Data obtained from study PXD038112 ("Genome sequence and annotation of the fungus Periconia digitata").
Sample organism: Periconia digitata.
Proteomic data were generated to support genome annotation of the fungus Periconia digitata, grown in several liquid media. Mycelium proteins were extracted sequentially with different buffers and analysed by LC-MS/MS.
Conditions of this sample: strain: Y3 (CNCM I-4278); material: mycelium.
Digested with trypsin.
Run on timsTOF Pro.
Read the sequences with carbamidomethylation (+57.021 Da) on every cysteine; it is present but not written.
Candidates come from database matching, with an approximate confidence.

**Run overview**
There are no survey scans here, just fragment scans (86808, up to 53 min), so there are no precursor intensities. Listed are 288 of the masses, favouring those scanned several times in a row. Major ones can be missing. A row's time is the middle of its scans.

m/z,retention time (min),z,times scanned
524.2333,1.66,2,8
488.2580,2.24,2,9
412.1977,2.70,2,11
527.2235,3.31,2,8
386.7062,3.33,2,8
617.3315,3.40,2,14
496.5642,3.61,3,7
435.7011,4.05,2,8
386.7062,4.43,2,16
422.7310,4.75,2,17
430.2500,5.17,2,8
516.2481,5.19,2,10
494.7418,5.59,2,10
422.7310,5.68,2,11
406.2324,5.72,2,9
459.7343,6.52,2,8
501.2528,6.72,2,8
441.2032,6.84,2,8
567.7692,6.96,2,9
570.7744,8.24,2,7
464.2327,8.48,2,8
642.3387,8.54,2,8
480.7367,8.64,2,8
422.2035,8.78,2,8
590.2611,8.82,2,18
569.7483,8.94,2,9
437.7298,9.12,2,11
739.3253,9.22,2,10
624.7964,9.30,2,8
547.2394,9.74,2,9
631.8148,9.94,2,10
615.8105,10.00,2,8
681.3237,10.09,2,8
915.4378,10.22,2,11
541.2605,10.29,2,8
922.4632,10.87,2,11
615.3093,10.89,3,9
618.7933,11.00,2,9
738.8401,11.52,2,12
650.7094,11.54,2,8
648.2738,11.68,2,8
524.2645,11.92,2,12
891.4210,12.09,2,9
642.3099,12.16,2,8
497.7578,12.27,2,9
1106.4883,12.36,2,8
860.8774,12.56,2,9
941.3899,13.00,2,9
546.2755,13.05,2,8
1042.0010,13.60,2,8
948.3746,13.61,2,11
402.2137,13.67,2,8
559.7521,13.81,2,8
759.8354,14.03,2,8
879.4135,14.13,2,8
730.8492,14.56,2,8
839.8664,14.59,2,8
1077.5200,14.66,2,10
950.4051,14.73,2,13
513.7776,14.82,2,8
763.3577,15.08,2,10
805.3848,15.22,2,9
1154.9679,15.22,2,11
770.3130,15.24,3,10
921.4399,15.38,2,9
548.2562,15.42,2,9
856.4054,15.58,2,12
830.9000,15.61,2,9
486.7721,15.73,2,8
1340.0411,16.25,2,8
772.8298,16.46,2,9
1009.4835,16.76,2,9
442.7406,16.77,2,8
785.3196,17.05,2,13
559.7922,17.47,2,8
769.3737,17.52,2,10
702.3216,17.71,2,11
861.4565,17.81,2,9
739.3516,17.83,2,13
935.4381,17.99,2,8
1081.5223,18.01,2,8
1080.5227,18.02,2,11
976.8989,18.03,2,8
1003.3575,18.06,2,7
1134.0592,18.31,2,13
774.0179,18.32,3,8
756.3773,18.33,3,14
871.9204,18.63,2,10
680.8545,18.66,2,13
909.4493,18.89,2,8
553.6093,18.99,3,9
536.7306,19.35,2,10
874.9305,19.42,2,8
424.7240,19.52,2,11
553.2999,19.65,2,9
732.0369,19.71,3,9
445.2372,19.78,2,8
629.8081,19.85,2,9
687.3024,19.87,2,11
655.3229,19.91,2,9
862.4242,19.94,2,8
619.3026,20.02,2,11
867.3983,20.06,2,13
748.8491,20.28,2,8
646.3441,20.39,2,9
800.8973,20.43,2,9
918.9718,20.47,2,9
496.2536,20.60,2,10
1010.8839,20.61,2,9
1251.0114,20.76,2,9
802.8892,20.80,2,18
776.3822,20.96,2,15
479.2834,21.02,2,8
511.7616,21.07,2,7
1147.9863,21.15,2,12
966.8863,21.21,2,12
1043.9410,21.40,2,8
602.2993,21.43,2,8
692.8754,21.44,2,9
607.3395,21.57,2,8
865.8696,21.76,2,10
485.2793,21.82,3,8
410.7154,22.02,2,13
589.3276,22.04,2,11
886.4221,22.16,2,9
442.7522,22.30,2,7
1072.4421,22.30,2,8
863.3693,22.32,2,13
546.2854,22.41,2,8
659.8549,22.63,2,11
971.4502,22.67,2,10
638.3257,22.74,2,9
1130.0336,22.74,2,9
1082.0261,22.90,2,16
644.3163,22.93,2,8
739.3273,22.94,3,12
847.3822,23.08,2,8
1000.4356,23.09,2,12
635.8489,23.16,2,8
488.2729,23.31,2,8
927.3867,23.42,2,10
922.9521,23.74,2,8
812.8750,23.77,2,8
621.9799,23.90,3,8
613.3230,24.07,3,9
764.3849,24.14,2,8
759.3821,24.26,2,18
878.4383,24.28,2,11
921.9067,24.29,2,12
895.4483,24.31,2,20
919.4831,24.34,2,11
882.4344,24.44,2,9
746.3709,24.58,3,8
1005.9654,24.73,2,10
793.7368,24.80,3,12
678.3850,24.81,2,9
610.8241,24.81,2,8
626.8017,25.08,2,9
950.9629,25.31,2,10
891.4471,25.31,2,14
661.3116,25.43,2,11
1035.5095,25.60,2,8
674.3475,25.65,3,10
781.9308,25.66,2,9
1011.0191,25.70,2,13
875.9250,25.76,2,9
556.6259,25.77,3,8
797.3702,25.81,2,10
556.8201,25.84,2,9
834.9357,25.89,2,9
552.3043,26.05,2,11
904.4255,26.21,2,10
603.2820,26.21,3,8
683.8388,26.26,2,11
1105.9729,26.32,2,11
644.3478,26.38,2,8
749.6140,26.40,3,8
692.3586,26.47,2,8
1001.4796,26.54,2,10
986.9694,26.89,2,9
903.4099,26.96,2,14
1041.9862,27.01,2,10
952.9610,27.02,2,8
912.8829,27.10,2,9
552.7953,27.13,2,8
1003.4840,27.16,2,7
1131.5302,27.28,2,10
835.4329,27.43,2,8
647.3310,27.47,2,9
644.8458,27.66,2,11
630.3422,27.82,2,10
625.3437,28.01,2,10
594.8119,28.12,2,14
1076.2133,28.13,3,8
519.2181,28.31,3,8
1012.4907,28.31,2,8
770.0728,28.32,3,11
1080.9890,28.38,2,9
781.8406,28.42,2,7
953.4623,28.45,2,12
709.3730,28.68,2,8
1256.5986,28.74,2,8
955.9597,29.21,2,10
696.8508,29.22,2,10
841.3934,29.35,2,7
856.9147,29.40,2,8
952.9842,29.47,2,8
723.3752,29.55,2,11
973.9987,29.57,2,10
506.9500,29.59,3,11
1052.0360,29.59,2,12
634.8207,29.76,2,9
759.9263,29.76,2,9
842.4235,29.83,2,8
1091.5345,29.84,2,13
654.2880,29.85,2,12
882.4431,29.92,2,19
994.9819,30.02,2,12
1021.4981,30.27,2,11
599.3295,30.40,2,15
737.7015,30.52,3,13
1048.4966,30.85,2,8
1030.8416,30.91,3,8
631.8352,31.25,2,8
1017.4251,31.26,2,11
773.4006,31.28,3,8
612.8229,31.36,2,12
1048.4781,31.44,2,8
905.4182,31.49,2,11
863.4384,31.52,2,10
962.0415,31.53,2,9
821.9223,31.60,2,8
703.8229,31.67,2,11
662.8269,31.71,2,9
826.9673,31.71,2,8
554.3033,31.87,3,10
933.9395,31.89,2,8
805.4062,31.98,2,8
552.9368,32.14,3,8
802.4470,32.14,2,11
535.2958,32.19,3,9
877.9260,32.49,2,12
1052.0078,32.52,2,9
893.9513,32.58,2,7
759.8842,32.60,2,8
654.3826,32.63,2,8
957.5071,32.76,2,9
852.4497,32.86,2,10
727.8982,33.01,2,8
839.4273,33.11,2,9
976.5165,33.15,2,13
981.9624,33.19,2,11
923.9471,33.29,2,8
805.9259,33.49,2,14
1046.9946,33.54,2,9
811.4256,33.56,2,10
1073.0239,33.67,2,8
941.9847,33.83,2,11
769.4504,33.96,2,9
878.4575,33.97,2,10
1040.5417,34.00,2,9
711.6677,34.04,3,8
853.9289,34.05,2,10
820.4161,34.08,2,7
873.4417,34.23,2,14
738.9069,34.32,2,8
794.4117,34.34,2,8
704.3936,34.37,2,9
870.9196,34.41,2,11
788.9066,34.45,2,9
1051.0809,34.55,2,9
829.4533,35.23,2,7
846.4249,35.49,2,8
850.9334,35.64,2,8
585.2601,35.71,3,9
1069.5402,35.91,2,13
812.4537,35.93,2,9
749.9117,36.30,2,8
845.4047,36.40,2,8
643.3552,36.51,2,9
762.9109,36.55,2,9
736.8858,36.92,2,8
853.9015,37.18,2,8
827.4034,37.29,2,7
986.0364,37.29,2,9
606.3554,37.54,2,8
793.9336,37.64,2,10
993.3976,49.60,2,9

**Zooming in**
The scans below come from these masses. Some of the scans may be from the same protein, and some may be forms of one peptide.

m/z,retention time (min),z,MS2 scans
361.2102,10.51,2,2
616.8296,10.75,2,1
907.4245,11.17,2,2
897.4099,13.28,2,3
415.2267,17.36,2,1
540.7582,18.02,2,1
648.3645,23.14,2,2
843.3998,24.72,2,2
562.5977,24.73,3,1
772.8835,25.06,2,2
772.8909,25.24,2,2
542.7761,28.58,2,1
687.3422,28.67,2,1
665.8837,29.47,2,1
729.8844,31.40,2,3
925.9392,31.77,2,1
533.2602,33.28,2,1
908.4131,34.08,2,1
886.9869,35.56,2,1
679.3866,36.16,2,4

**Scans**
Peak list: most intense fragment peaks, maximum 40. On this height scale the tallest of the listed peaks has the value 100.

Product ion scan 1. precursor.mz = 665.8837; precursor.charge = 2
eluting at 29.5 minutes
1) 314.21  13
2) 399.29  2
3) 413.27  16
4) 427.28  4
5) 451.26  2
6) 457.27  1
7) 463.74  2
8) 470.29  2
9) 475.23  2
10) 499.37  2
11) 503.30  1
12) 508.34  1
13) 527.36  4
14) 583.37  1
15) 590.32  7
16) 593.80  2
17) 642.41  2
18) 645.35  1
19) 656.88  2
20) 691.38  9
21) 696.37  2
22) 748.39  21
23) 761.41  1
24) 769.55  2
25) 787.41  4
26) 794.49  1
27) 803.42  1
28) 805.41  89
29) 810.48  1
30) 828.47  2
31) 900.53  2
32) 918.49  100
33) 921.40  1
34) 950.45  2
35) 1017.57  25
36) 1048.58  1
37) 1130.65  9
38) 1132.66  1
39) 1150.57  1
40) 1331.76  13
Putative IDs:
  SLLVLGGTSVTQR (high)
From: Dynein (PDIGIT_LOCUS3167, A0A9W4U652)
Assigned peaks: 503.30 y4 | 590.32 y5 +S | 691.38 y6 +T | 748.39 y7 +G | 805.41 y8 +G | 918.49 y9 +L | 1017.57 y10 +V | 1130.65 y11 +L | 314.21 b3 +SLL | 413.27 b4 +V | 583.37 b6 +LG | 828.47 b9 +GTS | 787.41 y8-H2O | 508.34 b5-H2O | 810.48 b9-H2O | 656.88 precursor-H2O++

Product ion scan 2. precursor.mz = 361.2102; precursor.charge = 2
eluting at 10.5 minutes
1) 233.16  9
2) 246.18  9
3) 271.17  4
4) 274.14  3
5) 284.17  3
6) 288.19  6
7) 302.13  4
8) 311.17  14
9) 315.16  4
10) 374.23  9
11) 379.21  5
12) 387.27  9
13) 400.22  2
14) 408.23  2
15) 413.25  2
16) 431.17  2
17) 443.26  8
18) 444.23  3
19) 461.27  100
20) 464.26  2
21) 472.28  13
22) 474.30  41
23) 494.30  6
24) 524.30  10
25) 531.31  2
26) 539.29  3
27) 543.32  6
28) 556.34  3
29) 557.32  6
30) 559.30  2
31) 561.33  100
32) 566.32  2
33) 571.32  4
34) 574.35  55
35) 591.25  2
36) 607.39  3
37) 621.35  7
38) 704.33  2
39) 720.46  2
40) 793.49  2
Putative IDs: no peptide assigned

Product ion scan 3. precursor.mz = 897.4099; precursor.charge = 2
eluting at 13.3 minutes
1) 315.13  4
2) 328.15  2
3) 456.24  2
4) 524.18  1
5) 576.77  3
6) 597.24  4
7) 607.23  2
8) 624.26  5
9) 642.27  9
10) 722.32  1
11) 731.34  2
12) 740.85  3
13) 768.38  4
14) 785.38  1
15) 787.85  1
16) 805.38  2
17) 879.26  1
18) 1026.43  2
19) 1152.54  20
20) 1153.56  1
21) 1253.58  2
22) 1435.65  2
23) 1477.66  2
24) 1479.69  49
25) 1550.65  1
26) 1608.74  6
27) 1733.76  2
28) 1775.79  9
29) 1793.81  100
Putative IDs:
  ANEPETPSAEPTNPDPK (high)
From: Dynein (PDIGIT_LOCUS3167, A0A9W4U652)
Assigned peaks: 456.24 y4 | 768.38 y7 +PTN | 1152.54 y11 | 576.77 y11++ | 1253.58 y12 +T | 1479.69 y14 +PE | 1608.74 y15 +E | 315.13 b3 +ANE | 642.27 b6 +PET | 1026.43 b10 | 1435.65 b14 | 1550.65 b15 +D | 731.34 y14-H2O++ | 524.18 b5-NH3 | 624.26 b6-H2O | 1793.81 precursor | 328.15 internal-PET

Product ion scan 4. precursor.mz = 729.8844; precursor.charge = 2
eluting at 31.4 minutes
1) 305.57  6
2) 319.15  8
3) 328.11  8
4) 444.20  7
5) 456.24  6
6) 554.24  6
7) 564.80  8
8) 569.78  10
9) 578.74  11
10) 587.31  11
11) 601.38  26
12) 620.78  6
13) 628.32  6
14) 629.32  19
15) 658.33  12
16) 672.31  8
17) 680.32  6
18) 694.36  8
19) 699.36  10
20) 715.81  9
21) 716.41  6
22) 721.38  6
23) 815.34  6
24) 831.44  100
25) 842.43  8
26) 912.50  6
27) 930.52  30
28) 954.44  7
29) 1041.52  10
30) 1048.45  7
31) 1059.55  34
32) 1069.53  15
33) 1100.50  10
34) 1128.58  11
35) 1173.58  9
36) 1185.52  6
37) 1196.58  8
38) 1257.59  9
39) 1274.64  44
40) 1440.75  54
Putative IDs:
  ALTNEVDDLEIVK (high)
From: Thioesterase domain-containing protein (PDIGIT_LOCUS1465, A0A9W4XQ14)
Assigned peaks: 601.38 y5 | 716.41 y6 +D | 831.44 y7 +D | 930.52 y8 +V | 1059.55 y9 +E | 1173.58 y10 +N | 587.31 y10++ | 1274.64 y11 +T | 694.36 y12++ +L | 628.32 b6 | 1100.50 b10 | 912.50 y8-H2O | 1041.52 y9-H2O | 1257.59 y11-NH3 | 629.32 y11-NH3++ | 954.44 b9-NH3 | 1196.58 b11-NH3 | 721.38 precursor-NH3++ | 444.20 internal-TNEV

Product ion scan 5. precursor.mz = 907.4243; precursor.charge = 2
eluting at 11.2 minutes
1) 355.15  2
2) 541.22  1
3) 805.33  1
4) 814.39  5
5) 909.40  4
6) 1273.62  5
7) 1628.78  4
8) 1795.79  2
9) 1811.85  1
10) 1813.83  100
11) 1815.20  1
Putative IDs:
  DAPEQPTDDSVAESKPK (low)
From: Thioesterase domain-containing protein (PDIGIT_LOCUS1465, A0A9W4XQ14), if the peptide is right
Assigned peaks: 1273.62 y12 | 814.39 y15++ +PEQ | 541.22 b5

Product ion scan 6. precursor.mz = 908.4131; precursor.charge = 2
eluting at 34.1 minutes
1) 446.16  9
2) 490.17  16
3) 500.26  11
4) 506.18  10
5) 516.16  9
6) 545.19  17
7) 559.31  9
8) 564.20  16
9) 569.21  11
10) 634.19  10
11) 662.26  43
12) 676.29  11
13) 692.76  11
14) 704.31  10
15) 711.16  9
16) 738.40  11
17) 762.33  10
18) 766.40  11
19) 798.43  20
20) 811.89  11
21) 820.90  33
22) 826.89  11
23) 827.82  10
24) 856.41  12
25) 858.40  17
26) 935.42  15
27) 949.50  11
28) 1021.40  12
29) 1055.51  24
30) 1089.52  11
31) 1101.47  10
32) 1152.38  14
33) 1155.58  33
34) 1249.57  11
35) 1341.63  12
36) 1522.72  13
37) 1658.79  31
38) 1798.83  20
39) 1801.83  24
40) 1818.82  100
Putative IDs:
  TDDSSGVVEEHIGPVQF (medium)
From: Dynein (PDIGIT_LOCUS3167, A0A9W4U652), if the peptide is right
Assigned peaks: 1055.51 y9 | 506.18 b5 | 662.26 b7 +GV | 1522.72 b15 | 545.19 b6-H2O

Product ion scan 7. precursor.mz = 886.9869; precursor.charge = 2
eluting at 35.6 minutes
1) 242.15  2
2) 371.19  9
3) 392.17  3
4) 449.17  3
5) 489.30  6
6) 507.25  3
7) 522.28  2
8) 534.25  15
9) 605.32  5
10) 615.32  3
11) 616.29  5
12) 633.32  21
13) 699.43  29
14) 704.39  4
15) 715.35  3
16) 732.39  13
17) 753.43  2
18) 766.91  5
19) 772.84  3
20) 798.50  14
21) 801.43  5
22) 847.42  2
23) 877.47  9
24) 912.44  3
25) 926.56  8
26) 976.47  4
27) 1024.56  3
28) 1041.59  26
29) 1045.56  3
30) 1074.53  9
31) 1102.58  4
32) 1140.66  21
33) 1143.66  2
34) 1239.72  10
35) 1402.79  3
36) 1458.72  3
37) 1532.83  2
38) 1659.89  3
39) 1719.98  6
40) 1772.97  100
Putative IDs:
  LQEYVVDQVPLLASAK (high)
From: Adenylosuccinate synthetase (PDIGIT_LOCUS12123, A0A9W4UMN6)
Assigned peaks: 489.30 y5 | 699.43 y7 +PL | 798.50 y8 +V | 926.56 y9 +Q | 1041.59 y10 +D | 1140.66 y11 +V | 1239.72 y12 +V | 1402.79 y13 +Y | 1659.89 y15 +QE | 242.15 b2 +LQ | 371.19 b3 +E | 534.25 b4 +Y | 633.32 b5 +V | 732.39 b6 +V | 847.42 b7 +D | 1074.53 b9 +QV | 1024.56 y10-NH3 | 615.32 b5-H2O | 616.29 b5-NH3 | 715.35 b6-NH3 | 704.39 a6 | 1772.97 precursor

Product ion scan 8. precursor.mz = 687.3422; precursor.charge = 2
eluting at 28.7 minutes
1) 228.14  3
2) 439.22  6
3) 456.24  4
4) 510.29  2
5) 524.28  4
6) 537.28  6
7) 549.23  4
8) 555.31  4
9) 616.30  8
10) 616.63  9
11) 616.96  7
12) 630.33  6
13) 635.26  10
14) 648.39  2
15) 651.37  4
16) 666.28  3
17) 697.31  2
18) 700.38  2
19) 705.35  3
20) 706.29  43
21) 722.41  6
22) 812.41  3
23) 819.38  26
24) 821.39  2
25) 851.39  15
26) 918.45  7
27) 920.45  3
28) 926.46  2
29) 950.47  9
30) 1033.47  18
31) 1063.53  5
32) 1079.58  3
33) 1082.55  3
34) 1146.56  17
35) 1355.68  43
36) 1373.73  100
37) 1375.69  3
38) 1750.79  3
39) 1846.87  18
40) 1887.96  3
Putative IDs:
  QVLDVLASDEER (high)
From: Metallo-beta-lactamase domain-containing protein (PDIGIT_LOCUS11925, A0A9W4UMA5)
Assigned peaks: 635.26 y5 | 706.29 y6 +A | 819.38 y7 +L | 918.45 y8 +V | 1033.47 y9 +D | 1146.56 y10 +L | 228.14 b2 +QV | 456.24 b4 +LD | 555.31 b5 +V | 439.22 b4-NH3 | 651.37 b6-NH3 | 722.41 b7-NH3

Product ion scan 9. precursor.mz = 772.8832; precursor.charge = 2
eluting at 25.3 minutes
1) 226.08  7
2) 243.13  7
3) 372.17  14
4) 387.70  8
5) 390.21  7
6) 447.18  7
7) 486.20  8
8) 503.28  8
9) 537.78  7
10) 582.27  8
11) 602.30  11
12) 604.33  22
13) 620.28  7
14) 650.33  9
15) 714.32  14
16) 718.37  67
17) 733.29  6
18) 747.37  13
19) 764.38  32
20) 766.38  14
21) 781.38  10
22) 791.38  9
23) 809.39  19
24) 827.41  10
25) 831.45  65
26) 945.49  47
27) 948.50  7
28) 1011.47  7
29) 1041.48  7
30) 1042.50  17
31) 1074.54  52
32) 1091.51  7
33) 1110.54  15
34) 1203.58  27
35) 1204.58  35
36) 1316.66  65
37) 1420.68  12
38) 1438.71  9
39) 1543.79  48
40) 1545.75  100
Putative IDs:
  EVLEENINTLQDK (high)
From: Dynein (PDIGIT_LOCUS3167, A0A9W4U652)
Assigned peaks: 503.28 y4 | 604.33 y5 +T | 718.37 y6 +N | 831.45 y7 +I | 945.49 y8 +N | 1074.54 y9 +E | 1203.58 y10 +E | 1316.66 y11 +L | 714.32 b6 | 827.41 b7 +I | 1042.50 b9 +NT | 650.33 y11-NH3++ | 582.27 b5-H2O | 809.39 b7-H2O | 764.38 precursor-NH3++ | 372.17 internal-LEE | 1204.58 y10 iso1

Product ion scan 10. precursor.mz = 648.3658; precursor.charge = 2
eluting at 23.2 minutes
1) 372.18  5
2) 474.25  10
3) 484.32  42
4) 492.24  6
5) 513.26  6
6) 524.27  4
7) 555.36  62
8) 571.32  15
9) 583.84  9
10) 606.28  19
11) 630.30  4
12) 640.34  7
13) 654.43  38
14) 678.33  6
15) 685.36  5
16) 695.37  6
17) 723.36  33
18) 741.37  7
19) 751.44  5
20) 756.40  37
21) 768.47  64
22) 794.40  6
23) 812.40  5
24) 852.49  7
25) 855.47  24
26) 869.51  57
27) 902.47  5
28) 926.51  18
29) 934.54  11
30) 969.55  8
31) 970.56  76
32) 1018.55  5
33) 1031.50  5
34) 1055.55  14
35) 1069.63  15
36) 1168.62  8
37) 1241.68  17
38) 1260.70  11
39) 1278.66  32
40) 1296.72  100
Putative IDs:
  EPVTTNVAPIVR (high)
From: Thioesterase domain-containing protein (PDIGIT_LOCUS1465, A0A9W4XQ14)
Assigned peaks: 484.32 y4 | 555.36 y5 +A | 654.43 y6 +V | 768.47 y7 +N | 869.51 y8 +T | 970.56 y9 +T | 1069.63 y10 +V | 583.84 y11++ +P | 741.37 b7 | 812.40 b8 +A | 751.44 y7-NH3 | 852.49 y8-NH3 | 723.36 b7-H2O | 794.40 b8-H2O | 513.26 internal-PVTTN

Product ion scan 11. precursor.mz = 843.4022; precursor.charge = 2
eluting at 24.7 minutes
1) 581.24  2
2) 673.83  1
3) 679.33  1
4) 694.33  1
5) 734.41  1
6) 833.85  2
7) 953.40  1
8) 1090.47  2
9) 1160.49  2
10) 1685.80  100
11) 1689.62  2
Putative IDs:
  LADILAHESQLCCR (low)
From: Adenylosuccinate synthetase (PDIGIT_LOCUS12123, A0A9W4UMN6), if the peptide is right
Assigned peaks: 1160.49 y9 | 734.41 b7

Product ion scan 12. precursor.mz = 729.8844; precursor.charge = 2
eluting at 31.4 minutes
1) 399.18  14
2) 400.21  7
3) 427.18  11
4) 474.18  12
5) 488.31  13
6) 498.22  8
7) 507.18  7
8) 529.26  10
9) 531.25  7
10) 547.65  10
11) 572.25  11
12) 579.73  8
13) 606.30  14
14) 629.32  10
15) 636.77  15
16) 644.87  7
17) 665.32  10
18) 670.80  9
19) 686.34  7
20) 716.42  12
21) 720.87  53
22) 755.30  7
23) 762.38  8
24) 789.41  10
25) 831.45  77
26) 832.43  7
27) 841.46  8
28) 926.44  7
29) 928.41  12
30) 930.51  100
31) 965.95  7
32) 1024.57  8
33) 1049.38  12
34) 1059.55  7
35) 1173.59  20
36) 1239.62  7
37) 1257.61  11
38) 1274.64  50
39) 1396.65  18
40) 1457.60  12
The same precursor as scan 4 and at about the same time. Shared peaks include scan 4's y6, y7, y8, y9, y10 and y11.
Putative IDs:
  ALTNEVDDLEIVK (high)
From: Thioesterase domain-containing protein (PDIGIT_LOCUS1465, A0A9W4XQ14)
Assigned peaks: 488.31 y4 | 716.42 y6 +DL | 831.45 y7 +D | 930.51 y8 +V | 1059.55 y9 +E | 1173.59 y10 +N | 1274.64 y11 +T | 400.21 b4 | 529.26 b5 +E | 1257.61 y11-NH3 | 720.87 precursor-H2O++

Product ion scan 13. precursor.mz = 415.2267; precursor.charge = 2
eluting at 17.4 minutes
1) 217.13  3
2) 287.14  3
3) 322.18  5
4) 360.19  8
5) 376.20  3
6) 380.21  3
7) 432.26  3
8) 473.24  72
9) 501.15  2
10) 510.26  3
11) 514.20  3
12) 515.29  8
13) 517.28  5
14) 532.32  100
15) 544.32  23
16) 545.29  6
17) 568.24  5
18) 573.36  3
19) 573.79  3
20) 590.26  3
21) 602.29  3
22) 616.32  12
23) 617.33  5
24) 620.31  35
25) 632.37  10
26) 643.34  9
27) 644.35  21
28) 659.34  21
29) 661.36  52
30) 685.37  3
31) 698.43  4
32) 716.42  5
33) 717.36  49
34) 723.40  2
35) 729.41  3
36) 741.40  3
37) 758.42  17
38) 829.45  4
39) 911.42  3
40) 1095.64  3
Putative IDs:
  APEPIFR (medium)
From: Dynein (PDIGIT_LOCUS3167, A0A9W4U652), if the peptide is right
Assigned peaks: 322.18 y2 +FR | 532.32 y4 +PI | 661.36 y5 +E | 758.42 y6 +P | 515.29 y4-NH3 | 643.34 y5-H2O | 644.35 y5-NH3 | 741.40 y6-NH3 | 829.45 precursor

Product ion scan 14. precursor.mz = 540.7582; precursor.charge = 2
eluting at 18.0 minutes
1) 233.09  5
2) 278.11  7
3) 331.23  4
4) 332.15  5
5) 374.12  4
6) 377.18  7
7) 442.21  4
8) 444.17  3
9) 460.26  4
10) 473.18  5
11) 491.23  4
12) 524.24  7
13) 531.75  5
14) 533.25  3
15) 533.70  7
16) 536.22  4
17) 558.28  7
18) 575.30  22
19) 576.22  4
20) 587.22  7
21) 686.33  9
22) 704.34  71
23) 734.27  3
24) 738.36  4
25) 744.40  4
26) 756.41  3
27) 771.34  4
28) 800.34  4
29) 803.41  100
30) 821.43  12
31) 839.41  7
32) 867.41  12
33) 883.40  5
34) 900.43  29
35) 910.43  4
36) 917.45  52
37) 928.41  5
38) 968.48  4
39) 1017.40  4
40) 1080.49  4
Putative IDs:
  YNVEDEIAK (high)
From: Adenylosuccinate synthetase (PDIGIT_LOCUS12123, A0A9W4UMN6)
Assigned peaks: 331.23 y3 +IAK | 575.30 y5 +DE | 704.34 y6 +E | 803.41 y7 +V | 917.45 y8 +N | 278.11 b2 +YN | 377.18 b3 +V | 558.28 y5-NH3 | 686.33 y6-H2O | 900.43 y8-NH3 | 531.75 precursor-H2O++ | 374.12 internal-EDE | 473.18 internal-VEDE

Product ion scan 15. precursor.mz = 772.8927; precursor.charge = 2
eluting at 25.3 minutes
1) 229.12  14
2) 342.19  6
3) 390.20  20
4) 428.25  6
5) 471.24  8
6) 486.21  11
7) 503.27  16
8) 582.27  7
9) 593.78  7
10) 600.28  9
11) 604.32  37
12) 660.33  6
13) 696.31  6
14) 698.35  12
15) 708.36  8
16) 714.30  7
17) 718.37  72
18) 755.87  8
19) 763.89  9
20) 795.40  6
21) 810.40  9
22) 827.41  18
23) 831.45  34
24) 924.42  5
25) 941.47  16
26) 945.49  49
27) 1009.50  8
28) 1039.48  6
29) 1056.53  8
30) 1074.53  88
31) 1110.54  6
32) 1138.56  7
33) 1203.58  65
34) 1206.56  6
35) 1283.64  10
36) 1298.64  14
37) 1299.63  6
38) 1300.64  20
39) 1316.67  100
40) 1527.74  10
Same precursor as scan 9 and at about the same time. Recurring here: scan 9's y4, y5, y6, y7, y8, y9, y10 and y11.
Putative IDs:
  EVLEENINTLQDK (high)
From: Dynein (PDIGIT_LOCUS3167, A0A9W4U652)
Assigned peaks: 390.20 y3 +QDK | 503.27 y4 +L | 604.32 y5 +T | 718.37 y6 +N | 831.45 y7 +I | 945.49 y8 +N | 1074.53 y9 +E | 1203.58 y10 +E | 1316.67 y11 +L | 708.36 y12++ +V | 229.12 b2 +EV | 342.19 b3 +L | 471.24 b4 +E | 600.28 b5 +E | 827.41 b7 +NI | 941.47 b8 +N | 1283.64 b11 +TLQ | 1056.53 y9-H2O | 593.78 y10-NH3++ | 1298.64 y11-H2O | 1299.63 y11-NH3 | 582.27 b5-H2O | 696.31 b6-H2O | 924.42 b8-NH3 | 1138.56 b10-NH3 | 763.89 precursor-H2O++

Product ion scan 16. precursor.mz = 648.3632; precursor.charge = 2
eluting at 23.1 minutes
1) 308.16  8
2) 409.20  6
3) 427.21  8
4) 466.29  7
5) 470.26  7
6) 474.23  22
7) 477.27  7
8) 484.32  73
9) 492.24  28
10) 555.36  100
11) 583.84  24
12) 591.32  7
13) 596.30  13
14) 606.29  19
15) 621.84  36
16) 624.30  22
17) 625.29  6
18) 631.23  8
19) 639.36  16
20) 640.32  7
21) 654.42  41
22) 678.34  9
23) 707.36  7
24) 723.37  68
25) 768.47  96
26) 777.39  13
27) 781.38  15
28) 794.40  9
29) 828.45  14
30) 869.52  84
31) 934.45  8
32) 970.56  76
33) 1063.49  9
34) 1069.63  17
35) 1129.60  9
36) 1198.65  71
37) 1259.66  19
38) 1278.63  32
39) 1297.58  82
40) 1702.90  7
Same precursor as scan 10 and at about the same time. The peaks in common include scan 10's y4, y5, y6, y7, y8, y9, y10 and y11++.
Putative IDs:
  EPVTTNVAPIVR (high)
From: Thioesterase domain-containing protein (PDIGIT_LOCUS1465, A0A9W4XQ14)
Assigned peaks: 484.32 y4 | 555.36 y5 +A | 654.42 y6 +V | 768.47 y7 +N | 869.52 y8 +T | 970.56 y9 +T | 1069.63 y10 +V | 583.84 y11++ +P | 427.21 b4 | 477.27 y9-NH3++ | 308.16 b3-H2O | 409.20 b4-H2O | 624.30 b6-H2O | 723.37 b7-H2O | 794.40 b8-H2O | 639.36 precursor-H2O++

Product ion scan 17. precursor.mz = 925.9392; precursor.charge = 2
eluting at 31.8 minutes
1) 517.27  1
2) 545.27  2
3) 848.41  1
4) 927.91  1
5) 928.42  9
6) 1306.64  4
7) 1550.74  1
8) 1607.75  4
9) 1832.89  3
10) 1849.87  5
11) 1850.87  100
Putative IDs:
  VGSGPFPTEQFEEIGEK (low)
From: Adenylosuccinate synthetase (PDIGIT_LOCUS12123, A0A9W4UMN6), if the peptide is right
Assigned peaks: 1306.64 y11 | 1550.74 y13 +PF | 1607.75 y14 +G | 545.27 b6 | 1850.87 precursor

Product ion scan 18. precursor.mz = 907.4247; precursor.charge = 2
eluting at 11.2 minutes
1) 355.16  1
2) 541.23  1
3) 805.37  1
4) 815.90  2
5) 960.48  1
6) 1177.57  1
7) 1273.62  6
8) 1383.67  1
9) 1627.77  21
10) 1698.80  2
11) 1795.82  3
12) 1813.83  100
Putative IDs:
  DAPEQPTDDSVAESKPK (low)
From: Thioesterase domain-containing protein (PDIGIT_LOCUS1465, A0A9W4XQ14), if the peptide is right
Assigned peaks: 1273.62 y12 | 1627.77 y15 +PEQ | 1698.80 y16 +A | 541.23 b5 | 1383.67 y13-H2O | 805.37 y15-H2O++ | 1813.83 precursor | 355.16 internal-PEQ

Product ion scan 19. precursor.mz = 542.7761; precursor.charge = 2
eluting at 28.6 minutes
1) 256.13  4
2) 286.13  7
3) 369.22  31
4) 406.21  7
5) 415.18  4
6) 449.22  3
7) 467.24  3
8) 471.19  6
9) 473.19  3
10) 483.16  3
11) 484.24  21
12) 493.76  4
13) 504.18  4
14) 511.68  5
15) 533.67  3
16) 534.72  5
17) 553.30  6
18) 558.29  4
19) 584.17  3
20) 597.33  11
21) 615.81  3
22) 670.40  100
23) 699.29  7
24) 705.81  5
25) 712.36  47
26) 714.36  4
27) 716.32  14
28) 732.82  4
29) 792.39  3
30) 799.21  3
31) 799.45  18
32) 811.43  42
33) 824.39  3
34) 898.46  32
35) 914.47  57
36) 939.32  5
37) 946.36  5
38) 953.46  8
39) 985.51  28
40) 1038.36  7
Putative IDs:
  WSVDIDPPR (high)
From: Dynein (PDIGIT_LOCUS3167, A0A9W4U652)
Assigned peaks: 369.22 y3 +PPR | 484.24 y4 +D | 597.33 y5 +I | 712.36 y6 +D | 811.43 y7 +V | 406.21 y7++ | 898.46 y8 +S | 716.32 b6
Apparently also in the isolation window: VADEPWVLR (2+, m/z 542.79): 415.18 b4 | 670.40 y5 | 799.45 y6 | 914.47 y7 | 985.51 y8

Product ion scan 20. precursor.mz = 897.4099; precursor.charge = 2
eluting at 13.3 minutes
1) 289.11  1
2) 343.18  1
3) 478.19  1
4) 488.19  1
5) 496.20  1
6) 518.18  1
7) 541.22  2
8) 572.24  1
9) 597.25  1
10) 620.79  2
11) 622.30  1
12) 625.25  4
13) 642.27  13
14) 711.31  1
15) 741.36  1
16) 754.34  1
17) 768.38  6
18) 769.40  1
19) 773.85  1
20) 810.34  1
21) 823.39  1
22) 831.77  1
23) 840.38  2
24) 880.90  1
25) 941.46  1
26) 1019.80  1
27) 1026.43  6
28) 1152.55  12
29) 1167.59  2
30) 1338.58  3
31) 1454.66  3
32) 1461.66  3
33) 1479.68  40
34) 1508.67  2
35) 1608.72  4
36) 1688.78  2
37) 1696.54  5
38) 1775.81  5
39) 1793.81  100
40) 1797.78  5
The same precursor as scan 3 and at about the same time. Recurring here: that scan's b6, b10, y7, y11, y14 and y15.
Putative IDs:
  ANEPETPSAEPTNPDPK (fairly high)
From: Dynein (PDIGIT_LOCUS3167, A0A9W4U652)
Assigned peaks: 768.38 y7 | 1152.55 y11 | 1479.68 y14 +PET | 1608.72 y15 +E | 541.22 b5 | 642.27 b6 +T | 1026.43 b10 | 1338.58 b13 +PTN | 1461.66 y14-H2O | 625.25 b6-NH3 | 1793.81 precursor

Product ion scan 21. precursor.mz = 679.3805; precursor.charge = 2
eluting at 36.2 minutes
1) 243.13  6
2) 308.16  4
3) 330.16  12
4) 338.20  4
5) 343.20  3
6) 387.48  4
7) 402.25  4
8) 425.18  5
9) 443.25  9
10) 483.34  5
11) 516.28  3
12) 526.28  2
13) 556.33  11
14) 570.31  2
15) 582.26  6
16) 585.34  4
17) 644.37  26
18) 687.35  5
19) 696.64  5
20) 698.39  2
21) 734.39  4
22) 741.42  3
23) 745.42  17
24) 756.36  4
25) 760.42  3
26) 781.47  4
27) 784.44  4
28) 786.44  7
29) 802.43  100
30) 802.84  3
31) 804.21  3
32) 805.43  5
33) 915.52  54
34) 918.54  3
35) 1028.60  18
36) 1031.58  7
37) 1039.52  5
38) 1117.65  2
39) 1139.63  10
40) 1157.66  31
Putative IDs:
  TVEILGTLENLR (high)
From: Thioesterase domain-containing protein (PDIGIT_LOCUS1465, A0A9W4XQ14)
Assigned peaks: 402.25 y3 +NLR | 644.37 y5 +LE | 745.42 y6 +T | 802.43 y7 +G | 915.52 y8 +L | 1028.60 y9 +I | 1157.66 y10 +E | 330.16 b3 +TVE | 443.25 b4 +I | 556.33 b5 +L | 784.44 y7-H2O | 1139.63 y10-H2O | 243.13 internal-EI

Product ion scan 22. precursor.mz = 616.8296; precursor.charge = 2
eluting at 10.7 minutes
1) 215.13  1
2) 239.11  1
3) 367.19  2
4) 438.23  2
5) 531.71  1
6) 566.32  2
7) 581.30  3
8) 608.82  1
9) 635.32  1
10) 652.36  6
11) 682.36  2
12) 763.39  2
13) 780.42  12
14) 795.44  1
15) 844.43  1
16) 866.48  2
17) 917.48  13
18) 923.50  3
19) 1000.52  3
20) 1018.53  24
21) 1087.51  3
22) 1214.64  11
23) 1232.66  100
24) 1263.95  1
Putative IDs:
  TITHQTLAGYK (high)
From: Thioesterase domain-containing protein (PDIGIT_LOCUS1465, A0A9W4XQ14)
Assigned peaks: 367.19 y3 +GYK | 438.23 y4 +A | 652.36 y6 +TL | 780.42 y7 +Q | 917.48 y8 +H | 1018.53 y9 +T | 566.32 y10++ +I | 215.13 b2 +TI | 581.30 b5 +THQ | 682.36 b6 +T | 795.44 b7 +L | 866.48 b8 +A | 923.50 b9 +G | 763.39 y7-NH3 | 1000.52 y9-H2O | 1232.66 precursor

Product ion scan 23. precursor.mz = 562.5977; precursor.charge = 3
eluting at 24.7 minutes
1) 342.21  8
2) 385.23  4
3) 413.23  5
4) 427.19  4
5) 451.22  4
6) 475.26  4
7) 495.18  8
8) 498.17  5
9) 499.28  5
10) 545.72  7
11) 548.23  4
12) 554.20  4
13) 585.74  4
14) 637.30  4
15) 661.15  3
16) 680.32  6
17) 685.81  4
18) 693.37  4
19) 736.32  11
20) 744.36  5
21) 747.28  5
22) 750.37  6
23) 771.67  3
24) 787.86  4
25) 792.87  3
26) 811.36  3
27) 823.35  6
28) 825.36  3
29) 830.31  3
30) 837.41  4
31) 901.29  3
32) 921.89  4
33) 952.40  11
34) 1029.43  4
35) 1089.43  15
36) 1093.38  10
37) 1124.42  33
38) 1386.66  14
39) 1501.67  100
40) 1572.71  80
Putative IDs:
  LADILAHESQLCCR (high)
From: Adenylosuccinate synthetase (PDIGIT_LOCUS12123, A0A9W4UMN6)
Assigned peaks: 495.18 y3 +CCR | 736.32 y5 +QL | 823.35 y6 +S | 952.40 y7 +E | 637.30 y10++ +LAH | 1386.66 y11 +I | 1501.67 y12 +D | 1572.71 y13 +A

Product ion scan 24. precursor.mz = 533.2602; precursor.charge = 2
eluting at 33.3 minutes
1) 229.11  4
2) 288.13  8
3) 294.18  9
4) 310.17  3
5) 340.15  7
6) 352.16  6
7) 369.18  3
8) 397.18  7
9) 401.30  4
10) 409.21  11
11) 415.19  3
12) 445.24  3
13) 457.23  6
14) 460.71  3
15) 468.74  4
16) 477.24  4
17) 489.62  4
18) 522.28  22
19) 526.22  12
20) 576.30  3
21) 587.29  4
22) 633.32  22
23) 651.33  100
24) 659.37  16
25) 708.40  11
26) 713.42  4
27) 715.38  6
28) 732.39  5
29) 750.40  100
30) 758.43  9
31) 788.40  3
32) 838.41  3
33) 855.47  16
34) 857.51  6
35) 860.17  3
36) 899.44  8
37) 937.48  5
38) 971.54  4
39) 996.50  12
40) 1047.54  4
Putative IDs:
  EWVELDFK (high)
From: Thioesterase domain-containing protein (PDIGIT_LOCUS1465, A0A9W4XQ14)
Assigned peaks: 294.18 y2 +FK | 409.21 y3 +D | 522.28 y4 +L | 651.33 y5 +E | 750.40 y6 +V | 468.74 y7++ +W | 415.19 b3 +EWV | 633.32 y5-H2O | 732.39 y6-H2O | 397.18 b3-H2O | 526.22 b4-H2O | 288.13 a2 | 457.23 internal-VELD

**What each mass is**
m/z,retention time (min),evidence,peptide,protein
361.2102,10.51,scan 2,no label,-
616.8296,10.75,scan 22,TITHQTLAGYK,Thioesterase domain-containing protein (A0A9W4XQ14)
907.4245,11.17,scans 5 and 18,DAPEQPTDDSVAESKPK (uncertain),"Thioesterase domain-containing protein (A0A9W4XQ14), if the peptide is right"
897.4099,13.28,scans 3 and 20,ANEPETPSAEPTNPDPK,Dynein (A0A9W4U652)
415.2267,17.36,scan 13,APEPIFR (uncertain),"Dynein (A0A9W4U652), if the peptide is right"
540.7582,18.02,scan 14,YNVEDEIAK,Adenylosuccinate synthetase (A0A9W4UMN6)
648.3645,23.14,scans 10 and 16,EPVTTNVAPIVR,Thioesterase domain-containing protein (A0A9W4XQ14)
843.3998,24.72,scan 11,LADILAHESQLCCR (uncertain),"Adenylosuccinate synthetase (A0A9W4UMN6), if the peptide is right"
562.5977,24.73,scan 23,LADILAHESQLCCR,Adenylosuccinate synthetase (A0A9W4UMN6)
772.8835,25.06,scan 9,EVLEENINTLQDK,Dynein (A0A9W4U652)
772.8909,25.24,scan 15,EVLEENINTLQDK,Dynein (A0A9W4U652)
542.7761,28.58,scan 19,WSVDIDPPR,Dynein (A0A9W4U652)
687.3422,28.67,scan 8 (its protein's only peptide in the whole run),QVLDVLASDEER,Metallo-beta-lactamase domain-containing protein (A0A9W4UMA5) (rests on one peptide)
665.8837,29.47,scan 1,SLLVLGGTSVTQR,Dynein (A0A9W4U652)
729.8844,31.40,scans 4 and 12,ALTNEVDDLEIVK,Thioesterase domain-containing protein (A0A9W4XQ14)
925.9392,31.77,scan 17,VGSGPFPTEQFEEIGEK (uncertain),"Adenylosuccinate synthetase (A0A9W4UMN6), if the peptide is right"
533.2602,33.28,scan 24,EWVELDFK,Thioesterase domain-containing protein (A0A9W4XQ14)
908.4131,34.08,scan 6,TDDSSGVVEEHIGPVQF (uncertain),"Dynein (A0A9W4U652), if the peptide is right"
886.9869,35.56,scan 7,LQEYVVDQVPLLASAK,Adenylosuccinate synthetase (A0A9W4UMN6)
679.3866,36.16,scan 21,TVEILGTLENLR,Thioesterase domain-containing protein (A0A9W4XQ14)

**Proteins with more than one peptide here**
- Scans 1, 3, 9, 15, 19 and 20: 4 peptides of Dynein (PDIGIT_LOCUS3167, A0A9W4U652). These scans cover residues 45-57, 173-185, 327-335 and 482-498 of its 519 residues. Scans 6 and 13 may belong here too.
- Scans 4, 10, 12, 16, 21, 22 and 24: 5 peptides of Thioesterase domain-containing protein (PDIGIT_LOCUS1465, A0A9W4XQ14). These scans cover residues 81-92, 139-151, 187-194, 210-220 and 347-358 of its 376 residues. Scans 5 and 18 may belong here too.
- Scans 7, 14 and 23: 3 peptides of Adenylosuccinate synthetase (PDIGIT_LOCUS12123, A0A9W4UMN6). These scans cover residues 19-32, 178-186 and 194-209 of its 421 residues. Scans 11 and 17 may belong here too.